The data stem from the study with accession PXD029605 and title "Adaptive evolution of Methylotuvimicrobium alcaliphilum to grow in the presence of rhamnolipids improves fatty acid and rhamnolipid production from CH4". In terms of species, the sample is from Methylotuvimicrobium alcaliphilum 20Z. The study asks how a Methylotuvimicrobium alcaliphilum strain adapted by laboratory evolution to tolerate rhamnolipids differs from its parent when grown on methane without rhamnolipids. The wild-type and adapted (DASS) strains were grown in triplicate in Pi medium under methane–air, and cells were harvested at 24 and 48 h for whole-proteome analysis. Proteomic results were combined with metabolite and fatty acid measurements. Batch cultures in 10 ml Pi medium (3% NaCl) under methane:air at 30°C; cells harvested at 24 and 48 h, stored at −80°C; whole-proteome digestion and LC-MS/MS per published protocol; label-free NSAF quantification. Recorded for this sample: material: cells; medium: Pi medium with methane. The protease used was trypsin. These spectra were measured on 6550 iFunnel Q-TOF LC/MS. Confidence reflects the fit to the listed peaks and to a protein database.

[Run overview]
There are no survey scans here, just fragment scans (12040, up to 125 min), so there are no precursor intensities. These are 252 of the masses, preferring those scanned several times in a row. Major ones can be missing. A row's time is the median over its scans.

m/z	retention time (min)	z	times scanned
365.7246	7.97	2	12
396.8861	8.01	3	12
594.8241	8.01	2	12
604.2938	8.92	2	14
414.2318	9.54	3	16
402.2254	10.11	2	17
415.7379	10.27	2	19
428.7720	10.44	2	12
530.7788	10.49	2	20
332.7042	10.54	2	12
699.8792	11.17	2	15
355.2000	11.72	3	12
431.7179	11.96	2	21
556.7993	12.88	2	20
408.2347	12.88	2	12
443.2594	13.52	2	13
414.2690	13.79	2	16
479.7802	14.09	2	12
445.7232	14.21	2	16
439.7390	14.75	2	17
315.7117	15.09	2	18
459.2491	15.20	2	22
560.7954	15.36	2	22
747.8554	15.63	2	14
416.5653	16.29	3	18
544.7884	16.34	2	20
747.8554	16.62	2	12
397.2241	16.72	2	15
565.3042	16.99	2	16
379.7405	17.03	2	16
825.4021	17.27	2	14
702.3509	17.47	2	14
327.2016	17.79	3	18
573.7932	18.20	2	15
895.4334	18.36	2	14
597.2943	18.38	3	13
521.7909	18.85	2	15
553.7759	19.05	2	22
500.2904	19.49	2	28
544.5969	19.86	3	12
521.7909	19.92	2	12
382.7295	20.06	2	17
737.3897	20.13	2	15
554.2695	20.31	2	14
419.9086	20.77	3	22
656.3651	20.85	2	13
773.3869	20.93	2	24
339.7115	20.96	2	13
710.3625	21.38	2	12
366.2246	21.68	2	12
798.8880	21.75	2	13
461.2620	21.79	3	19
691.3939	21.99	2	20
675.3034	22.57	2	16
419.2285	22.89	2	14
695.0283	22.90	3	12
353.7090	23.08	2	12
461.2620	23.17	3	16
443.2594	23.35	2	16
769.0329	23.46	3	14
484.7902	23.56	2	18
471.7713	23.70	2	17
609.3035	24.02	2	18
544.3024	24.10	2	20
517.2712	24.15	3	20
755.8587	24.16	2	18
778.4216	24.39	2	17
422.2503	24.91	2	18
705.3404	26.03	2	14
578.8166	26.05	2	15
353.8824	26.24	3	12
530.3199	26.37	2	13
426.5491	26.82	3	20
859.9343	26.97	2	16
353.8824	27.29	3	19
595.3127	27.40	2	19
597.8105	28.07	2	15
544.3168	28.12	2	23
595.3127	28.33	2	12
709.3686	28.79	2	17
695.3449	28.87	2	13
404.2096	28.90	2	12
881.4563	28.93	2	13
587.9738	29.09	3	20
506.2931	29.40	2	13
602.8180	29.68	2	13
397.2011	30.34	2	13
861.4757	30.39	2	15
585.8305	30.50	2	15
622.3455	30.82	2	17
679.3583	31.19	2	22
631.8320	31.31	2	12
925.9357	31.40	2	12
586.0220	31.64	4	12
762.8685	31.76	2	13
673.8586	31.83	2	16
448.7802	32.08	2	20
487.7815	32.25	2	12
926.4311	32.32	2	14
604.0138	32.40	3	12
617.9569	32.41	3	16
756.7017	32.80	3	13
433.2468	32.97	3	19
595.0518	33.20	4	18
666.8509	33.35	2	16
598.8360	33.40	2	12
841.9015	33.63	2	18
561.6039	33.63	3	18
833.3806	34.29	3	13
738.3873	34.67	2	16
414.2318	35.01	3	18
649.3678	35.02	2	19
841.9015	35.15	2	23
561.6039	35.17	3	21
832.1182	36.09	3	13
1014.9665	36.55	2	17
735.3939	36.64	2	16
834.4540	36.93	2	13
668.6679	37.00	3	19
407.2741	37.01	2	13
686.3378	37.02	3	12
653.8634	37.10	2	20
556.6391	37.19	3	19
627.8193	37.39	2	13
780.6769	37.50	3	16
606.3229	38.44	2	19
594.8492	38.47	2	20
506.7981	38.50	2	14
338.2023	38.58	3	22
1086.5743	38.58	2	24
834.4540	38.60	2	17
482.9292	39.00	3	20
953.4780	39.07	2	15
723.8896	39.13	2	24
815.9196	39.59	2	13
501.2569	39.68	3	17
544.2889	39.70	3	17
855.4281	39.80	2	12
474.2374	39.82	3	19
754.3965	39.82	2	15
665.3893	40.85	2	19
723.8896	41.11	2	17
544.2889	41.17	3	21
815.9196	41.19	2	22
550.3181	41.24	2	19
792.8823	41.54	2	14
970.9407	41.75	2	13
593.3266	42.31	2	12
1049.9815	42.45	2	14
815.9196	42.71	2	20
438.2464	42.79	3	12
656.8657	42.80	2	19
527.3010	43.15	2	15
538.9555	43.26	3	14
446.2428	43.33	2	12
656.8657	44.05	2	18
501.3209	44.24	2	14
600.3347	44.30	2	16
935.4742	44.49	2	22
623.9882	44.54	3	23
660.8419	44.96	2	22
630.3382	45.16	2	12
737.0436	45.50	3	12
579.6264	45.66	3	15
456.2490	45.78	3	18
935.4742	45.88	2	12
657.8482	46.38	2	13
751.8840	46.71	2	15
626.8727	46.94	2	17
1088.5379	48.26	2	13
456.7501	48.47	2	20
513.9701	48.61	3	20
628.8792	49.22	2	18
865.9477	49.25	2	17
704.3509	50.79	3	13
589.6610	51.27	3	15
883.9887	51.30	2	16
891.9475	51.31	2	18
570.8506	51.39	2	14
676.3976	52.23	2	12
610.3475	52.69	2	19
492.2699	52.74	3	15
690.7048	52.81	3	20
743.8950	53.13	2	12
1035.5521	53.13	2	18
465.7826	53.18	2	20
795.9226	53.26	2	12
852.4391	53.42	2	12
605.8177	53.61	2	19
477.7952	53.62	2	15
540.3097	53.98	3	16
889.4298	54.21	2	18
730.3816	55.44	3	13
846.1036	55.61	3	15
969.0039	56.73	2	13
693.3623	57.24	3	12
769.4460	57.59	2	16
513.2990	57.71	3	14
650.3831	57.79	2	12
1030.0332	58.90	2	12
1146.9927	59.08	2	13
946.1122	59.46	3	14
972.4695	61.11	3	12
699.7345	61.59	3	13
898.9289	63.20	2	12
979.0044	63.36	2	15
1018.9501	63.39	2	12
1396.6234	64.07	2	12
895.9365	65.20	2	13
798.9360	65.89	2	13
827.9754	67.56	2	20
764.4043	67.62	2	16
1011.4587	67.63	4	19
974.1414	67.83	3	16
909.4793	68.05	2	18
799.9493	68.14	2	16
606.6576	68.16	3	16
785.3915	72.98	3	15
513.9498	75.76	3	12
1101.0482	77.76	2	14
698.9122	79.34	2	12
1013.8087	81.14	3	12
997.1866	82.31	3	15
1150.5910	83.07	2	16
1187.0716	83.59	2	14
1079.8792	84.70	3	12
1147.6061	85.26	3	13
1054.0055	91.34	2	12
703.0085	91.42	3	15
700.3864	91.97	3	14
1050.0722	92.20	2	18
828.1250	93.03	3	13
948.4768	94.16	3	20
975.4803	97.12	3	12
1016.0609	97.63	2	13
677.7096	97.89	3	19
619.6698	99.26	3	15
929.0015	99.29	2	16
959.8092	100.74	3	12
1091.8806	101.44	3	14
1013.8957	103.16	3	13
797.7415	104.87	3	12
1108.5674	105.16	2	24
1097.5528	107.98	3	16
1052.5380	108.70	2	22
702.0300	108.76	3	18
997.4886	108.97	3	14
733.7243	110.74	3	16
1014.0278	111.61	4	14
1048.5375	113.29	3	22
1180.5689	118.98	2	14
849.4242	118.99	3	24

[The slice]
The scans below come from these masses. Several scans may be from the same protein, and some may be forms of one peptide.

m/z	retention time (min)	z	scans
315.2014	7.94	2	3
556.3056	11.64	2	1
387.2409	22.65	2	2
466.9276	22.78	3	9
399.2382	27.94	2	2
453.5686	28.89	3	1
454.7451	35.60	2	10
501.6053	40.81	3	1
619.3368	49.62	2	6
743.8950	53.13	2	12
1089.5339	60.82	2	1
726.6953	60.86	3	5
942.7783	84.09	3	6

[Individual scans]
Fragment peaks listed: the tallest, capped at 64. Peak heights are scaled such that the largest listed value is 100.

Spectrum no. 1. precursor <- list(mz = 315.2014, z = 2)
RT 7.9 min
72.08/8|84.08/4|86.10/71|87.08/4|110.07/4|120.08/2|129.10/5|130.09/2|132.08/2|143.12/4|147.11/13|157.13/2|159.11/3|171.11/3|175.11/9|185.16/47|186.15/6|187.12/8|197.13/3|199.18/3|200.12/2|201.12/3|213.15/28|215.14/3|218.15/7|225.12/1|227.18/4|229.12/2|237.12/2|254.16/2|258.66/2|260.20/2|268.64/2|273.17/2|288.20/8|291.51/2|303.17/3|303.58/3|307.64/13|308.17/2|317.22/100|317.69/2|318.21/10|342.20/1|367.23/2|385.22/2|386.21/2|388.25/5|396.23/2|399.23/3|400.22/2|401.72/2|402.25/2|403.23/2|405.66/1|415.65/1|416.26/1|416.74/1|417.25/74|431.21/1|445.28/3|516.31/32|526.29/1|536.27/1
Peaks accounted for: none made
Rank 1: no peptide assigned

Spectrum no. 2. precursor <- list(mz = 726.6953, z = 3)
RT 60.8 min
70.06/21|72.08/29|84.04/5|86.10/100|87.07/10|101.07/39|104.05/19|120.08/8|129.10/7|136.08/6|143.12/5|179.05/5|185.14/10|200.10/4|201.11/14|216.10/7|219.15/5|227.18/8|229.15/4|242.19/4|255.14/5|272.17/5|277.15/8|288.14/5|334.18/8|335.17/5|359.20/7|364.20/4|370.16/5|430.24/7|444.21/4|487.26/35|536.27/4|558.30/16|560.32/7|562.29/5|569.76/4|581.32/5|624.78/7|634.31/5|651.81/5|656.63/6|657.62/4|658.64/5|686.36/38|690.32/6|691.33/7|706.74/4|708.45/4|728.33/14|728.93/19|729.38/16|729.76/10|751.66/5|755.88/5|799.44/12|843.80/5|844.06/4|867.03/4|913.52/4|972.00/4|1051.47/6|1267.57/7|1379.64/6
Peaks accounted for:
m/z 272.17: y2 +PR
m/z 359.20: y3 +S
m/z 430.24: y4 +A
m/z 487.26: y5 +G
m/z 558.30: y6 +A
m/z 686.36: y7 +Q
m/z 799.44: y8 +I
m/z 334.18: b3 +YGI
m/z 1051.47: b10
m/z 1379.64: b13 +SQL
m/z 255.14: y2-NH3
m/z 335.17: y7-NH3^2
m/z 216.10: SQ internal
m/z 227.18: LI internal
m/z 70.06: imm P
m/z 72.08: imm V
m/z 86.10: imm L/I
m/z 101.07: imm Q
m/z 104.05: imm M
m/z 136.08: imm Y
Rank 1: YGIGLSDVDMSQLIQAGASPR
ID confidence: fairly confident
Protein: Protein MxaR involved in methanol oxidation (mxaR, G4SV09)

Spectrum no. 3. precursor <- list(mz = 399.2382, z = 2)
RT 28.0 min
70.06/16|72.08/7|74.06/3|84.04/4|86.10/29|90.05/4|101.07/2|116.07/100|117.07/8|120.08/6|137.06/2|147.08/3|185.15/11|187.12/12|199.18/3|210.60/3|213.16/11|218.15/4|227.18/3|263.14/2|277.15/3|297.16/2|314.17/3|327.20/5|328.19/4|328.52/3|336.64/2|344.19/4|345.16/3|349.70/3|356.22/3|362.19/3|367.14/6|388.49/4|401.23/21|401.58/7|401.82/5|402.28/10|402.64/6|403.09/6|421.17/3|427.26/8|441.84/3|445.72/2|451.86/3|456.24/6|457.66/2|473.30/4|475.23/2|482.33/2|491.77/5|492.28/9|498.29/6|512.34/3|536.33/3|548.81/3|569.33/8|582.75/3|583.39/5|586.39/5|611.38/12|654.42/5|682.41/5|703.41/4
Peaks accounted for:
m/z 116.07: y1 +P
m/z 227.18: b2 +IL
m/z 356.22: b3 +E
m/z 427.26: b4 +A
m/z 611.38: b6 +IA
m/z 682.41: b7 +A
m/z 199.18: a2
m/z 583.39: a6
m/z 654.42: a7
m/z 314.17: LEA internal
m/z 327.20: AIAA internal
m/z 70.06: imm P
m/z 84.04: imm E-H2O
m/z 86.10: imm L/I
Rank 1: ILEAIAAP
ID confidence: fairly confident
Protein: Protein MxaR involved in methanol oxidation (mxaR, G4SV09)

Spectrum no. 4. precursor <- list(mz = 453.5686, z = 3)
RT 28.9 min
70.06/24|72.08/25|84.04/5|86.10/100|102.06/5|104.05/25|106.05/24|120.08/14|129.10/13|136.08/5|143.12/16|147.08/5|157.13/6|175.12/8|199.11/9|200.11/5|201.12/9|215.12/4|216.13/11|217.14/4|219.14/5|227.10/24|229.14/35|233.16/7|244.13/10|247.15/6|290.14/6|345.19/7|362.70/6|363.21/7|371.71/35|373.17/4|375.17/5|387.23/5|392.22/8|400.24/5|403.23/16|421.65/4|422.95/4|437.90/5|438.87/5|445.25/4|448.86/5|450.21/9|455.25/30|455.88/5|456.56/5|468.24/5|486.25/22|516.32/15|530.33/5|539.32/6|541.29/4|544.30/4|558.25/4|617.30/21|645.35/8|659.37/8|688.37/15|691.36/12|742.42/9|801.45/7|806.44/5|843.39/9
Peaks accounted for:
m/z 175.12: y1 +R
m/z 290.14: y2 +D
m/z 403.23: y3 +I
m/z 516.32: y4 +L
m/z 645.35: y5 +E
m/z 742.42: y6 +P
m/z 371.71: y6^2
m/z 244.13: b2 +KD
m/z 373.17: b3 +E
m/z 486.25: b4 +L
m/z 617.30: b5 +M
m/z 843.39: b7 +PE
m/z 362.70: y6-H2O^2
m/z 227.10: b2-NH3
m/z 468.24: b4-H2O
m/z 216.13: a2
m/z 70.06: imm P
m/z 84.04: imm E-H2O
m/z 86.10: imm L/I
m/z 102.06: imm E
m/z 104.05: imm M
Rank 1: KDELMPELIDR
ID confidence: confident
Protein: Protein MxaR involved in methanol oxidation (mxaR, G4SV09)

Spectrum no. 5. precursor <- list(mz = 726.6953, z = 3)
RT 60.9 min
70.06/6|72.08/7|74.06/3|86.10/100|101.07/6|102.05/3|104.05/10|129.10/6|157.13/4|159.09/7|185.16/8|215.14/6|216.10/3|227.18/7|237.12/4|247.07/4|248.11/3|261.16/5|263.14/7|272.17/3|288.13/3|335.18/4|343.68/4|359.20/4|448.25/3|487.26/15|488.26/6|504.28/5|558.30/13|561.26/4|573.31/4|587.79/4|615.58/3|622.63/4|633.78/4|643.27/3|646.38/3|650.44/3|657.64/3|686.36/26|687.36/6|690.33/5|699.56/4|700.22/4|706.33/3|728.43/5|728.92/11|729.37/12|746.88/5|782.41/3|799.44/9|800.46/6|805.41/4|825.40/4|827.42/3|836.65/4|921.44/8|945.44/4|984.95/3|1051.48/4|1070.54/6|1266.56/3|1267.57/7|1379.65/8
Same precursor as scan 2 and at about the same time. The peaks in common include scan 2's b10, b13, y2, y3, y5, y6, y7 and y8.
Peaks accounted for:
m/z 272.17: y2 +PR
m/z 359.20: y3 +S
m/z 487.26: y5 +GA
m/z 558.30: y6 +A
m/z 686.36: y7 +Q
m/z 343.68: y7^2
m/z 799.44: y8 +I
m/z 687.36: y13^2
m/z 504.28: b5
m/z 706.33: b7 +SD
m/z 805.41: b8 +V
m/z 1051.48: b10 +DM
m/z 1266.56: b12 +SQ
m/z 1379.65: b13 +L
m/z 782.41: y8-NH3
m/z 448.25: y9-NH3^2
m/z 573.31: b6-H2O
m/z 216.10: SQ internal
m/z 227.18: LI internal
m/z 70.06: imm P
m/z 72.08: imm V
m/z 86.10: imm L/I
m/z 101.07: imm Q
m/z 104.05: imm M
Rank 1: YGIGLSDVDMSQLIQAGASPR
ID confidence: confident
Protein: Protein MxaR involved in methanol oxidation (mxaR, G4SV09)

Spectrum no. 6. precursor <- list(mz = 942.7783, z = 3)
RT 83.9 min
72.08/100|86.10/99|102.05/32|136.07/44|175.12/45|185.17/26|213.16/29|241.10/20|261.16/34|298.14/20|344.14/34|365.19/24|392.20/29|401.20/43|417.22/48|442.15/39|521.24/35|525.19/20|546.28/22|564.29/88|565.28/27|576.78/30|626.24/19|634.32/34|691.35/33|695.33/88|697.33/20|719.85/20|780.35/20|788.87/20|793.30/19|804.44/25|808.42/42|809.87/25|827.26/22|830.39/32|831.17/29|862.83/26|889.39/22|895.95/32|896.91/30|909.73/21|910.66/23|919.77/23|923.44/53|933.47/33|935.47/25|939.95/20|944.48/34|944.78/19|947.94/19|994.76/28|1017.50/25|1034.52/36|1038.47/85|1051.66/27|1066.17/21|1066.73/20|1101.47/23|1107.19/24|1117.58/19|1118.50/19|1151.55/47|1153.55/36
Peaks accounted for:
m/z 175.12: y1 +R
m/z 417.22: y3 +NQ
m/z 564.29: y4 +F
m/z 695.33: y5 +M
m/z 808.42: y6 +L
m/z 923.44: y7 +D
m/z 1038.47: y8 +D
m/z 1151.55: y9 +L
m/z 896.91: y15^2
m/z 1153.55: y20^2
m/z 261.16: b2 +FL
m/z 392.20: b3 +M
m/z 521.24: b4 +E
m/z 634.32: b5 +I
m/z 691.35: b6 +G
m/z 804.44: b7 +I
m/z 933.47: b8 +E
m/z 1034.52: b9 +T
m/z 546.28: y4-H2O
m/z 185.17: VL-CO internal
m/z 213.16: VL internal
m/z 344.14: LDD internal
m/z 442.15: PNDD internal
m/z 72.08: imm V
m/z 86.10: imm L/I
m/z 102.05: imm E
Rank 1: FLMEIGIETPNDDTVLDDLMFNQR
ID confidence: confident
Protein: Protein MxaR involved in methanol oxidation (mxaR, G4SV09)

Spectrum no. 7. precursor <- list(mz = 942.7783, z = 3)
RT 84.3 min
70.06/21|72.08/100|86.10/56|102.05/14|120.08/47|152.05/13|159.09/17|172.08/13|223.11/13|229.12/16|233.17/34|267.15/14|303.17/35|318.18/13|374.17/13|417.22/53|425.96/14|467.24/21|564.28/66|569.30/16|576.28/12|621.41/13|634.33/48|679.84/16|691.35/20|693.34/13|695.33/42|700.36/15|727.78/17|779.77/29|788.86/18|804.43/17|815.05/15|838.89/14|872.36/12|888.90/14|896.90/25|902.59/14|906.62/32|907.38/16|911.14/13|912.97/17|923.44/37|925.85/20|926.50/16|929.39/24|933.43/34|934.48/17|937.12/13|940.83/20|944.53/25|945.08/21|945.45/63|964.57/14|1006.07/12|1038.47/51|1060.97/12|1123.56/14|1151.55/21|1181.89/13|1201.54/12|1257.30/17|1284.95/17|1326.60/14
The same precursor as scan 6 and at about the same time. The peaks in common include scan 6's b7, y3, y4, y5, y7, y8, y9 and y15^2.
Peaks accounted for:
m/z 303.17: y2 +QR
m/z 417.22: y3 +N
m/z 564.28: y4 +F
m/z 695.33: y5 +M
m/z 923.44: y7 +DL
m/z 1038.47: y8 +D
m/z 1151.55: y9 +L
m/z 576.28: y9^2
m/z 896.90: y15^2
m/z 634.33: b5
m/z 691.35: b6 +G
m/z 804.43: b7 +I
m/z 233.17: a2
m/z 70.06: imm P
m/z 72.08: imm V
m/z 86.10: imm L/I
m/z 102.05: imm E
m/z 120.08: imm F
Rank 1: FLMEIGIETPNDDTVLDDLMFNQR
ID confidence: fairly confident
Protein: Protein MxaR involved in methanol oxidation (mxaR, G4SV09)

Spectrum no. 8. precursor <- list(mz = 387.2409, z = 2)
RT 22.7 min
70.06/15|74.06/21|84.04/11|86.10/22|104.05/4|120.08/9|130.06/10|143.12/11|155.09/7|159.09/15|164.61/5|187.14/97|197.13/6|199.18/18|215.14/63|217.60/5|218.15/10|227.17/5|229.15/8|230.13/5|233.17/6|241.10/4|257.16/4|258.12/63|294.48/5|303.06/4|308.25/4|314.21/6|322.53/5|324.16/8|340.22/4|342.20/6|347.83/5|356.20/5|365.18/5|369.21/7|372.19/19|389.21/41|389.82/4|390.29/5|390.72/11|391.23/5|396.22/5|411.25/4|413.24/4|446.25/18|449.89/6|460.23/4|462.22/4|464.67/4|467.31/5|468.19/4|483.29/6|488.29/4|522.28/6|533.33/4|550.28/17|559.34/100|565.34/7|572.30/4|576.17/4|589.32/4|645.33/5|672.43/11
Peaks accounted for:
m/z 218.15: y2 +AK
m/z 559.34: y5 +LDL
m/z 672.43: y6 +L
m/z 215.14: b2 +TL
m/z 314.21: y3-NH3
m/z 197.13: b2-H2O
m/z 74.06: a1
m/z 187.14: a2
m/z 199.18: LL-CO internal
m/z 227.17: LL internal
m/z 342.20: LLD internal
m/z 86.10: imm L/I
Rank 1: TLLDLAK
ID confidence: leaning
Protein: Catabolite gene activator (crp, G4STQ5), if the peptide is right

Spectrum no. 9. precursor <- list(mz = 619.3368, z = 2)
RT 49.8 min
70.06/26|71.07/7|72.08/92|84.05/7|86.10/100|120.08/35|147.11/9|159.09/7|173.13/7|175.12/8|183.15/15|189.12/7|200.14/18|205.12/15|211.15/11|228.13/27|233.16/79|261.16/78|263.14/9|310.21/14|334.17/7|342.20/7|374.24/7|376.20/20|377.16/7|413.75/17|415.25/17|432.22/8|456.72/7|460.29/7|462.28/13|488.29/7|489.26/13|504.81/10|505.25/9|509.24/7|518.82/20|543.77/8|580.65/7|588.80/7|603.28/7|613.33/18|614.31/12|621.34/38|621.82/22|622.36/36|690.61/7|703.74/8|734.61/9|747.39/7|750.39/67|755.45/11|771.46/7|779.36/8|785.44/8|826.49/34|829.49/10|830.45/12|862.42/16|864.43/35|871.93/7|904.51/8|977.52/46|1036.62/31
Peaks accounted for:
m/z 175.12: y1 +R
m/z 750.39: y6
m/z 864.43: y7 +N
m/z 977.52: y8 +L
m/z 489.26: y8^2
m/z 261.16: b2 +IF
m/z 374.24: b3 +L
m/z 488.29: b4 +N
m/z 233.16: a2
m/z 460.29: a4
m/z 183.15: PI-CO internal
m/z 200.14: LN-CO internal
m/z 211.15: PI internal
m/z 228.13: LN internal
m/z 70.06: imm P
m/z 86.10: imm L/I
m/z 120.08: imm F
Rank 1: IFLNPIMAYR
ID confidence: fairly confident
Protein: Protein MxaR involved in methanol oxidation (mxaR, G4SV09)

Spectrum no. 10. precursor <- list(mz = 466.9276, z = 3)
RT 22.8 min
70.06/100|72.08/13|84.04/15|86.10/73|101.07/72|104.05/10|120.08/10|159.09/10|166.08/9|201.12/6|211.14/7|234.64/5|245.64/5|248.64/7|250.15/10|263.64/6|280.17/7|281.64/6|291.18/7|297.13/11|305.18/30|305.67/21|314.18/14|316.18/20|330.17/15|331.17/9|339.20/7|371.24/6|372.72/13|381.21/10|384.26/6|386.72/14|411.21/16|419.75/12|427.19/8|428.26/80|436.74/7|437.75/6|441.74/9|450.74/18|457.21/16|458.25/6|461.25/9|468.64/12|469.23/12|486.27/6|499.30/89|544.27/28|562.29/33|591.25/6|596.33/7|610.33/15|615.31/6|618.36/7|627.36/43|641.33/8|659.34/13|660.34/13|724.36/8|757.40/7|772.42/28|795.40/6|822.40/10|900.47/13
Peaks accounted for:
m/z 772.42: y7
m/z 386.72: y7^2
m/z 900.47: y8 +Q
m/z 450.74: y8^2
m/z 486.27: y9^2 +A
m/z 441.74: y8-H2O^2
m/z 461.25: p-NH3^3
m/z 72.08: imm V
m/z 84.04: imm E-H2O
m/z 86.10: imm L/I
m/z 101.07: imm Q
Rank 1: IVTNAQEAGINLR
ID confidence: fairly confident
Protein: Glycine dehydrogenase (decarboxylating) (gcvP, G4T409)

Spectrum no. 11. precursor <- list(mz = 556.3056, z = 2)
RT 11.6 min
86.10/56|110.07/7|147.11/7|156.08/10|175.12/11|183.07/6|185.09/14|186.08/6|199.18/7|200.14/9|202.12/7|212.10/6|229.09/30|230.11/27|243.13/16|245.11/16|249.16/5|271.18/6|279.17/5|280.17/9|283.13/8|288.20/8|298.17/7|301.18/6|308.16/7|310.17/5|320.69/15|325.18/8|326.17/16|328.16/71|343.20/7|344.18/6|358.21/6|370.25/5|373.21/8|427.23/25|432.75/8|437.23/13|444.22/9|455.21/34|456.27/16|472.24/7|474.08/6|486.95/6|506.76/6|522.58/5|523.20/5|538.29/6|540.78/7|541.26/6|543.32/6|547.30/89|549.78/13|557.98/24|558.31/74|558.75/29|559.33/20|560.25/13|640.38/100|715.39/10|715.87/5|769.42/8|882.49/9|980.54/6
Peaks accounted for:
m/z 175.12: y1 +R
m/z 288.20: y2 +L
m/z 543.32: y5 +SPA
m/z 640.38: y6 +P
m/z 320.69: y6^2
m/z 769.42: y7 +E
m/z 882.49: y8 +I
m/z 230.11: b2 +QT
m/z 343.20: b3 +I
m/z 472.24: b4 +E
m/z 271.18: y2-NH3
m/z 432.75: y8-H2O^2
m/z 212.10: b2-H2O
m/z 325.18: b3-H2O
m/z 326.17: b3-NH3
m/z 455.21: b4-NH3
m/z 202.12: a2
m/z 547.30: p-H2O^2
m/z 243.13: IE internal
m/z 86.10: imm L/I
Rank 1: QTIEPSPALR
ID confidence: confident
Protein: Protein MxaR involved in methanol oxidation (mxaR, G4SV09)

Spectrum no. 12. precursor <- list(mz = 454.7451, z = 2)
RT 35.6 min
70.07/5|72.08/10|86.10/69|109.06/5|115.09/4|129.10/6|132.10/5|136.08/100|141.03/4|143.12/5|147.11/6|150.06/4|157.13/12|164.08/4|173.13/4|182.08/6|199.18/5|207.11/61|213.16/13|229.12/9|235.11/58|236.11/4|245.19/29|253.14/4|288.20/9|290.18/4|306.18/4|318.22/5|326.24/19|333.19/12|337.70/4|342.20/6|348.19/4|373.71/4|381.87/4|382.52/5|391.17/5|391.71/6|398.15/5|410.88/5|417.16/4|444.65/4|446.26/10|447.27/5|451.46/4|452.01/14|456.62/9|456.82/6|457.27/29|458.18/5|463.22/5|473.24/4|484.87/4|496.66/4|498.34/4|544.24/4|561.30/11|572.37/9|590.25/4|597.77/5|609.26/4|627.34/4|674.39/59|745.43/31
Peaks accounted for:
m/z 147.11: y1 +K
m/z 333.19: y2 +W
m/z 561.30: y4 +DL
m/z 674.39: y5 +L
m/z 337.70: y5^2
m/z 745.43: y6 +A
m/z 235.11: b2 +YA
m/z 348.19: b3 +L
m/z 463.22: b4 +D
m/z 129.10: y1-H2O
m/z 207.11: a2
m/z 229.12: LD internal
m/z 342.20: LDL internal
m/z 86.10: imm L/I
m/z 136.08: imm Y
Rank 1: YALDLWK
ID confidence: confident
Protein: Protein MxaR involved in methanol oxidation (mxaR, G4SV09)

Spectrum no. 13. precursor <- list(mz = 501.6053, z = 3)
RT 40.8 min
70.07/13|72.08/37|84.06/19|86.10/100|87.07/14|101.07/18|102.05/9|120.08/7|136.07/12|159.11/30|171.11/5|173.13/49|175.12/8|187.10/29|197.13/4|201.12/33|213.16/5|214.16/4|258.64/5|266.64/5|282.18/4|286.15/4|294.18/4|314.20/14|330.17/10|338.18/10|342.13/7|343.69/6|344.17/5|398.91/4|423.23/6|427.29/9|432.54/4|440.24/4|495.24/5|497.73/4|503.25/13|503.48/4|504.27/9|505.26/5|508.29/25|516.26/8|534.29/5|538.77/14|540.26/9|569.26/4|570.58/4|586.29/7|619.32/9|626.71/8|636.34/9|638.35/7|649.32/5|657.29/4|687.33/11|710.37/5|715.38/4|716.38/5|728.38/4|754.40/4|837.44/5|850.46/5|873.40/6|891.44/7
Peaks accounted for:
m/z 175.12: y1 +R
m/z 338.18: y2 +Y
m/z 508.29: y4 +AV
m/z 636.34: y5 +Q
m/z 850.46: y7 +DV
m/z 538.77: y9^2 +PE
m/z 201.12: b2 +TV
m/z 314.20: b3 +L
m/z 427.29: b4 +L
m/z 619.32: y5-NH3
m/z 173.13: a2
m/z 171.11: AV internal
m/z 213.16: VL internal
m/z 342.13: PED internal
m/z 569.26: PEDVQ internal
m/z 70.07: imm P
m/z 72.08: imm V
m/z 86.10: imm L/I
m/z 101.07: imm Q
m/z 102.05: imm E
m/z 136.07: imm Y
Rank 1: TVLLPEDVQAVYR
ID confidence: fairly confident
Protein: Protein MxaR involved in methanol oxidation (mxaR, G4SV09)

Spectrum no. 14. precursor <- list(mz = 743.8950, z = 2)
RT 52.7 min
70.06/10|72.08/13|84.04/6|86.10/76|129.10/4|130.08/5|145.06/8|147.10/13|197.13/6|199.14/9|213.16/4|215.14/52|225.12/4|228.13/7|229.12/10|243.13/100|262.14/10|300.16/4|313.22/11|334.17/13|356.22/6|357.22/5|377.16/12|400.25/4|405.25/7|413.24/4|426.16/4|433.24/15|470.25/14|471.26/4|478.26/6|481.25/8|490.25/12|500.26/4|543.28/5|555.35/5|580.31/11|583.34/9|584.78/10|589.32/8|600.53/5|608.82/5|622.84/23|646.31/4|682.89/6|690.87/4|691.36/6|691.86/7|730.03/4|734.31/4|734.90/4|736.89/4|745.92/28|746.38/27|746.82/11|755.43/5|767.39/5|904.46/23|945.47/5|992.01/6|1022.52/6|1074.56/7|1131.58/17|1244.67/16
Peaks accounted for:
m/z 262.14: y2 +DK
m/z 377.16: y3 +D
m/z 490.25: y4 +I
m/z 589.32: y5 +V
m/z 904.46: y8 +SDL
m/z 1074.56: y10 +GI
m/z 1131.58: y11 +G
m/z 1244.67: y12 +L
m/z 622.84: y12^2
m/z 243.13: b2 +LE
m/z 356.22: b3 +L
m/z 413.24: b4 +G
m/z 583.34: b6 +GI
m/z 129.10: y1-H2O
m/z 130.08: y1-NH3
m/z 500.26: y9-H2O^2
m/z 767.39: b8-H2O
m/z 215.14: a2
m/z 555.35: a6
m/z 734.90: p-H2O^2
m/z 213.16: LV internal
m/z 228.13: LGG internal
m/z 300.16: ELG internal
m/z 72.08: imm V
m/z 84.04: imm E-H2O
m/z 86.10: imm L/I
Rank 1: LELGGISDLVIDDK
ID confidence: fairly confident
Protein: Uncharacterized protein (MEALZ_2458, G4SWC5)

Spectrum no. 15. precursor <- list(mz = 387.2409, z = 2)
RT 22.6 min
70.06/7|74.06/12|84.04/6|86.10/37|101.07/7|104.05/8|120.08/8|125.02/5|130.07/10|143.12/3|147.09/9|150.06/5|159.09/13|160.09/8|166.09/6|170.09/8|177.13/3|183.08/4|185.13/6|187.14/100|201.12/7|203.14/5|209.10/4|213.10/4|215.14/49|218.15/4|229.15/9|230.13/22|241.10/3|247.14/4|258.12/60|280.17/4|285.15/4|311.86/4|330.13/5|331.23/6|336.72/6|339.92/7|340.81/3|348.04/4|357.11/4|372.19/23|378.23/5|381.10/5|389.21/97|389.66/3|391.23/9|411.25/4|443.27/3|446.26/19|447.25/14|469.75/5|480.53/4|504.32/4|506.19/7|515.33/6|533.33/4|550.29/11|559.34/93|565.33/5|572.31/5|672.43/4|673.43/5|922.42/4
Peaks accounted for:
m/z 218.15: y2 +AK
m/z 331.23: y3 +L
m/z 446.26: y4 +D
m/z 559.34: y5 +L
m/z 280.17: y5^2
m/z 672.43: y6 +L
m/z 336.72: y6^2
m/z 215.14: b2 +TL
m/z 201.12: y2-NH3
m/z 74.06: a1
m/z 187.14: a2
m/z 378.23: p-H2O^2
m/z 185.13: LA internal
m/z 86.10: imm L/I
Rank 1: TLLDLAK
ID confidence: confident
Protein: Catabolite gene activator (crp, G4STQ5)

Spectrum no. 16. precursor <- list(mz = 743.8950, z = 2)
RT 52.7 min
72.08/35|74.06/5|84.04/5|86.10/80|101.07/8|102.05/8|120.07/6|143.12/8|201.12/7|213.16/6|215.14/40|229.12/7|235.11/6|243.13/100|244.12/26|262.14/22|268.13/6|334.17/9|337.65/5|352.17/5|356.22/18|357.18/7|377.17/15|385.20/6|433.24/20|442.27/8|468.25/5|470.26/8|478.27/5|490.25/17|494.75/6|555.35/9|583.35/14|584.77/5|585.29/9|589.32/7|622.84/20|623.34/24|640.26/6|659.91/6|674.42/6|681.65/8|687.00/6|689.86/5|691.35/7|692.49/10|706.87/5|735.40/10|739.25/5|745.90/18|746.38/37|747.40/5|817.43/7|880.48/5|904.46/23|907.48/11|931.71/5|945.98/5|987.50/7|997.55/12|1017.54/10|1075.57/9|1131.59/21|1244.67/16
Same precursor as scan 14 and at about the same time. Shared peaks include scan 14's y2, y3, y4, y5, y8, y11, y12 and y12^2.
Peaks accounted for:
m/z 262.14: y2 +DK
m/z 377.17: y3 +D
m/z 490.25: y4 +I
m/z 589.32: y5 +V
m/z 817.43: y7 +DL
m/z 904.46: y8 +S
m/z 1017.54: y9 +I
m/z 1131.59: y11 +GG
m/z 1244.67: y12 +L
m/z 622.84: y12^2
m/z 243.13: b2 +LE
m/z 356.22: b3 +L
m/z 470.26: b5 +GG
m/z 583.35: b6 +I
m/z 997.55: b10
m/z 880.48: b9-H2O
m/z 215.14: a2
m/z 442.27: a5
m/z 555.35: a6
m/z 735.40: p-NH3^2
m/z 201.12: IS internal
m/z 213.16: LV internal
m/z 229.12: DL internal
m/z 357.18: ELGG internal
m/z 72.08: imm V
m/z 84.04: imm E-H2O
m/z 86.10: imm L/I
m/z 102.05: imm E
m/z 623.34: y12^2+i
Rank 1: LELGGISDLVIDDK
ID confidence: fairly confident
Protein: Uncharacterized protein (MEALZ_2458, G4SWC5)

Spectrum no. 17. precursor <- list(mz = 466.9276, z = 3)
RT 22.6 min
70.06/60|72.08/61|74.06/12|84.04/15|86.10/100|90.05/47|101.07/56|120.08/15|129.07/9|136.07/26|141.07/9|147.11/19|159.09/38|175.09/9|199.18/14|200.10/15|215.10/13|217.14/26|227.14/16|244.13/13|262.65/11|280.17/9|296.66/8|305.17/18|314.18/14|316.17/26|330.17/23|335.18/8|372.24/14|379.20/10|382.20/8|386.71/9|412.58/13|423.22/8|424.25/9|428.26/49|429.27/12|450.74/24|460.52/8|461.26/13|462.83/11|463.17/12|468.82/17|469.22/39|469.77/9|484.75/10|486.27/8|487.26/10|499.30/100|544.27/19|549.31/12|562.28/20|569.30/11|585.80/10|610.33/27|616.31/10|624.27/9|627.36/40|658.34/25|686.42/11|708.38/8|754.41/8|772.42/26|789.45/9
Same precursor as scan 10 and at about the same time. Recurring here: that scan's y7, y8^2 and y9^2.
Peaks accounted for:
m/z 772.42: y7
m/z 450.74: y8^2 +Q
m/z 486.27: y9^2 +A
m/z 627.36: b6
m/z 754.41: y7-H2O
m/z 610.33: b6-NH3
m/z 72.08: imm V
m/z 84.04: imm E-H2O
m/z 86.10: imm L/I
m/z 101.07: imm Q
Rank 1: IVTNAQEAGINLR
ID confidence: fairly confident
Protein: Glycine dehydrogenase (decarboxylating) (gcvP, G4T409)

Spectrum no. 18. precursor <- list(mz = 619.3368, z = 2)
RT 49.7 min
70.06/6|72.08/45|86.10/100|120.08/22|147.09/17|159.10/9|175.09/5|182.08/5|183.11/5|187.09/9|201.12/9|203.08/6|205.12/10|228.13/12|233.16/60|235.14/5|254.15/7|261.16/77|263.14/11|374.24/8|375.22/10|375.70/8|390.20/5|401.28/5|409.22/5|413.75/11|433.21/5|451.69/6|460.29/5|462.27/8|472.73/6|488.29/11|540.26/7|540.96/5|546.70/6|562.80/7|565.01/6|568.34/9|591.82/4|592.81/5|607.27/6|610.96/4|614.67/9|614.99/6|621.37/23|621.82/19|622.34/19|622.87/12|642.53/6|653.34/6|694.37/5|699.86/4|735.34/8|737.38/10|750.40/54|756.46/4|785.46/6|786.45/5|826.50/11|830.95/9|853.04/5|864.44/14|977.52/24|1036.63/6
Same precursor as scan 9 and at about the same time. Shared peaks include scan 9's b2, b3, b4, y6, y7 and y8.
Peaks accounted for:
m/z 409.22: y3 +AYR
m/z 540.26: y4 +M
m/z 653.34: y5 +I
m/z 750.40: y6 +P
m/z 375.70: y6^2
m/z 864.44: y7 +N
m/z 977.52: y8 +L
m/z 562.80: y9^2 +F
m/z 261.16: b2 +IF
m/z 374.24: b3 +L
m/z 488.29: b4 +N
m/z 233.16: a2
m/z 460.29: a4
m/z 175.09: MA-CO internal
m/z 203.08: MA internal
m/z 228.13: LN internal
m/z 70.06: imm P
m/z 86.10: imm L/I
m/z 120.08: imm F
Rank 1: IFLNPIMAYR
ID confidence: confident
Protein: Protein MxaR involved in methanol oxidation (mxaR, G4SV09)

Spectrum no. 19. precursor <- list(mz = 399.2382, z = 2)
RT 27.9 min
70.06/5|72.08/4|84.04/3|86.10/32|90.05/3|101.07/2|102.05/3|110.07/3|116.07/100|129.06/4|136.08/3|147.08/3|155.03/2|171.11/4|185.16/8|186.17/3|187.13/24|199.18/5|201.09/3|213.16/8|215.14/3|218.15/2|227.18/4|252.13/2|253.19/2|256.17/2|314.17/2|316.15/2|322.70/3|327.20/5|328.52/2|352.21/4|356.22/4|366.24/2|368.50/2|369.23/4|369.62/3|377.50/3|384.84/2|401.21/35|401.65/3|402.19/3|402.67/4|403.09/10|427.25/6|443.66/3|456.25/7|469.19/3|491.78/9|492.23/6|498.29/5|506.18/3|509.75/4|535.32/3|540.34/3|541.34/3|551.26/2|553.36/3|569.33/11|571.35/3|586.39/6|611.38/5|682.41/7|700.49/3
The same precursor as scan 3 and at about the same time. Shared peaks include scan 3's b2, b3, b4, b6, b7 and y1.
Peaks accounted for:
m/z 116.07: y1 +P
m/z 227.18: b2 +IL
m/z 356.22: b3 +E
m/z 427.25: b4 +A
m/z 540.34: b5 +I
m/z 611.38: b6 +A
m/z 682.41: b7 +A
m/z 199.18: a2
m/z 256.17: AIA internal
m/z 314.17: LEA internal
m/z 327.20: AIAA internal
m/z 70.06: imm P
m/z 84.04: imm E-H2O
m/z 86.10: imm L/I
m/z 102.05: imm E
Rank 1: ILEAIAAP
ID confidence: confident
Protein: Protein MxaR involved in methanol oxidation (mxaR, G4SV09)

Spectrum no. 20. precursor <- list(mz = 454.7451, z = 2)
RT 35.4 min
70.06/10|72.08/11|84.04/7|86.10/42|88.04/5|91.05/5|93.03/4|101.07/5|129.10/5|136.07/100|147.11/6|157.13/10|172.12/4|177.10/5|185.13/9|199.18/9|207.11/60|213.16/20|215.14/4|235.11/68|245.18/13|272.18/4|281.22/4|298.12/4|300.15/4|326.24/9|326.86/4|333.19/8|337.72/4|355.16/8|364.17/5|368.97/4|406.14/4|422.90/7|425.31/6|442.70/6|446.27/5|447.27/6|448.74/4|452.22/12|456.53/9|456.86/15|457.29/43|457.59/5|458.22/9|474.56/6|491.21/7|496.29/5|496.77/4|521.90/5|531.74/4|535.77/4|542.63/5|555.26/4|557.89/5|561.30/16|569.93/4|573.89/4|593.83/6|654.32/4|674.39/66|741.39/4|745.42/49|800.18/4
Same precursor as scan 12 and at about the same time. Recurring here: that scan's b2, y1, y2, y4, y5 and y6.
Peaks accounted for:
m/z 147.11: y1 +K
m/z 333.19: y2 +W
m/z 446.27: y3 +L
m/z 561.30: y4 +D
m/z 674.39: y5 +L
m/z 745.42: y6 +A
m/z 235.11: b2 +YA
m/z 129.10: y1-H2O
m/z 207.11: a2
m/z 157.13: AL-CO internal
m/z 185.13: AL internal
m/z 300.15: ALD internal
m/z 86.10: imm L/I
m/z 88.04: imm D
m/z 136.07: imm Y
Rank 1: YALDLWK
ID confidence: confident
Protein: Protein MxaR involved in methanol oxidation (mxaR, G4SV09)

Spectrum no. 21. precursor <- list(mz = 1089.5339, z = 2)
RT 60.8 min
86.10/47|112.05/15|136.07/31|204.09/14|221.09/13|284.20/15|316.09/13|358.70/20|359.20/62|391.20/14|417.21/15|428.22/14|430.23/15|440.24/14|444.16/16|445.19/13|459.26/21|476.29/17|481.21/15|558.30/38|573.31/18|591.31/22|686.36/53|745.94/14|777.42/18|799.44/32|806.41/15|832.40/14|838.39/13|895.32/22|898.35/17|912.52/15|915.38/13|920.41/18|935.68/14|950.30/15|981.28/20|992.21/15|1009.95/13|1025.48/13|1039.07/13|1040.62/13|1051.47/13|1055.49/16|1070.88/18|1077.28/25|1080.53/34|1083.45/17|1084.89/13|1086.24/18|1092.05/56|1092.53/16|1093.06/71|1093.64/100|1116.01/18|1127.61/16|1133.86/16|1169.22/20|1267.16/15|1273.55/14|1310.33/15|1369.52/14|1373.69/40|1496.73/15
Same neutral mass as scan 2, in a different charge state and at about the same time. The peaks in common include scan 2's b10, y3, y4, y6, y7 and y8.
Peaks accounted for:
m/z 359.20: y3 +SPR
m/z 430.23: y4 +A
m/z 558.30: y6 +AG
m/z 686.36: y7 +Q
m/z 799.44: y8 +I
m/z 912.52: y9 +L
m/z 1127.61: y11 +SQ
m/z 1373.69: y13 +DM
m/z 221.09: b2 +YG
m/z 391.20: b4 +IG
m/z 591.31: b6 +LS
m/z 920.41: b9 +DVD
m/z 1051.47: b10 +M
m/z 573.31: b6-H2O
m/z 1080.53: p-H2O^2
m/z 86.10: imm L/I
m/z 136.07: imm Y
Rank 1: YGIGLSDVDMSQLIQAGASPR
ID confidence: fairly confident
Protein: Protein MxaR involved in methanol oxidation (mxaR, G4SV09)

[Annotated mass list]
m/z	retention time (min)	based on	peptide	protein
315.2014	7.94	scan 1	unknown	-
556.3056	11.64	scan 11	QTIEPSPALR	mxaR
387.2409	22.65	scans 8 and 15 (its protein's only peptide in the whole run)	TLLDLAK	crp (rests on one peptide)
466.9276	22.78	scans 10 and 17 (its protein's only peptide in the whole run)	IVTNAQEAGINLR	gcvP (rests on one peptide)
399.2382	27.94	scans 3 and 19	ILEAIAAP	mxaR
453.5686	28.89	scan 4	KDELMPELIDR	mxaR
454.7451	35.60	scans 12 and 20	YALDLWK	mxaR
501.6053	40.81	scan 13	TVLLPEDVQAVYR	mxaR
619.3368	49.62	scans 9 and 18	IFLNPIMAYR	mxaR
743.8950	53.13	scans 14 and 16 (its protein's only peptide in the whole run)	LELGGISDLVIDDK	Uncharacterized protein (G4SWC5) (rests on one peptide)
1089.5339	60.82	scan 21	YGIGLSDVDMSQLIQAGASPR	mxaR
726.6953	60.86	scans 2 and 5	YGIGLSDVDMSQLIQAGASPR	mxaR
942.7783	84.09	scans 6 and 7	FLMEIGIETPNDDTVLDDLMFNQR	mxaR

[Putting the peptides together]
- Scans 2, 3, 4, 5, 6, 7, 9, 11, 12, 13, 18, 19, 20 and 21: 8 peptides of Protein MxaR involved in methanol oxidation (mxaR, G4SV09). These scans cover residues 174-197, 227-236, 238-244, 252-272, 291-303 and 310-338 of its 338 residues.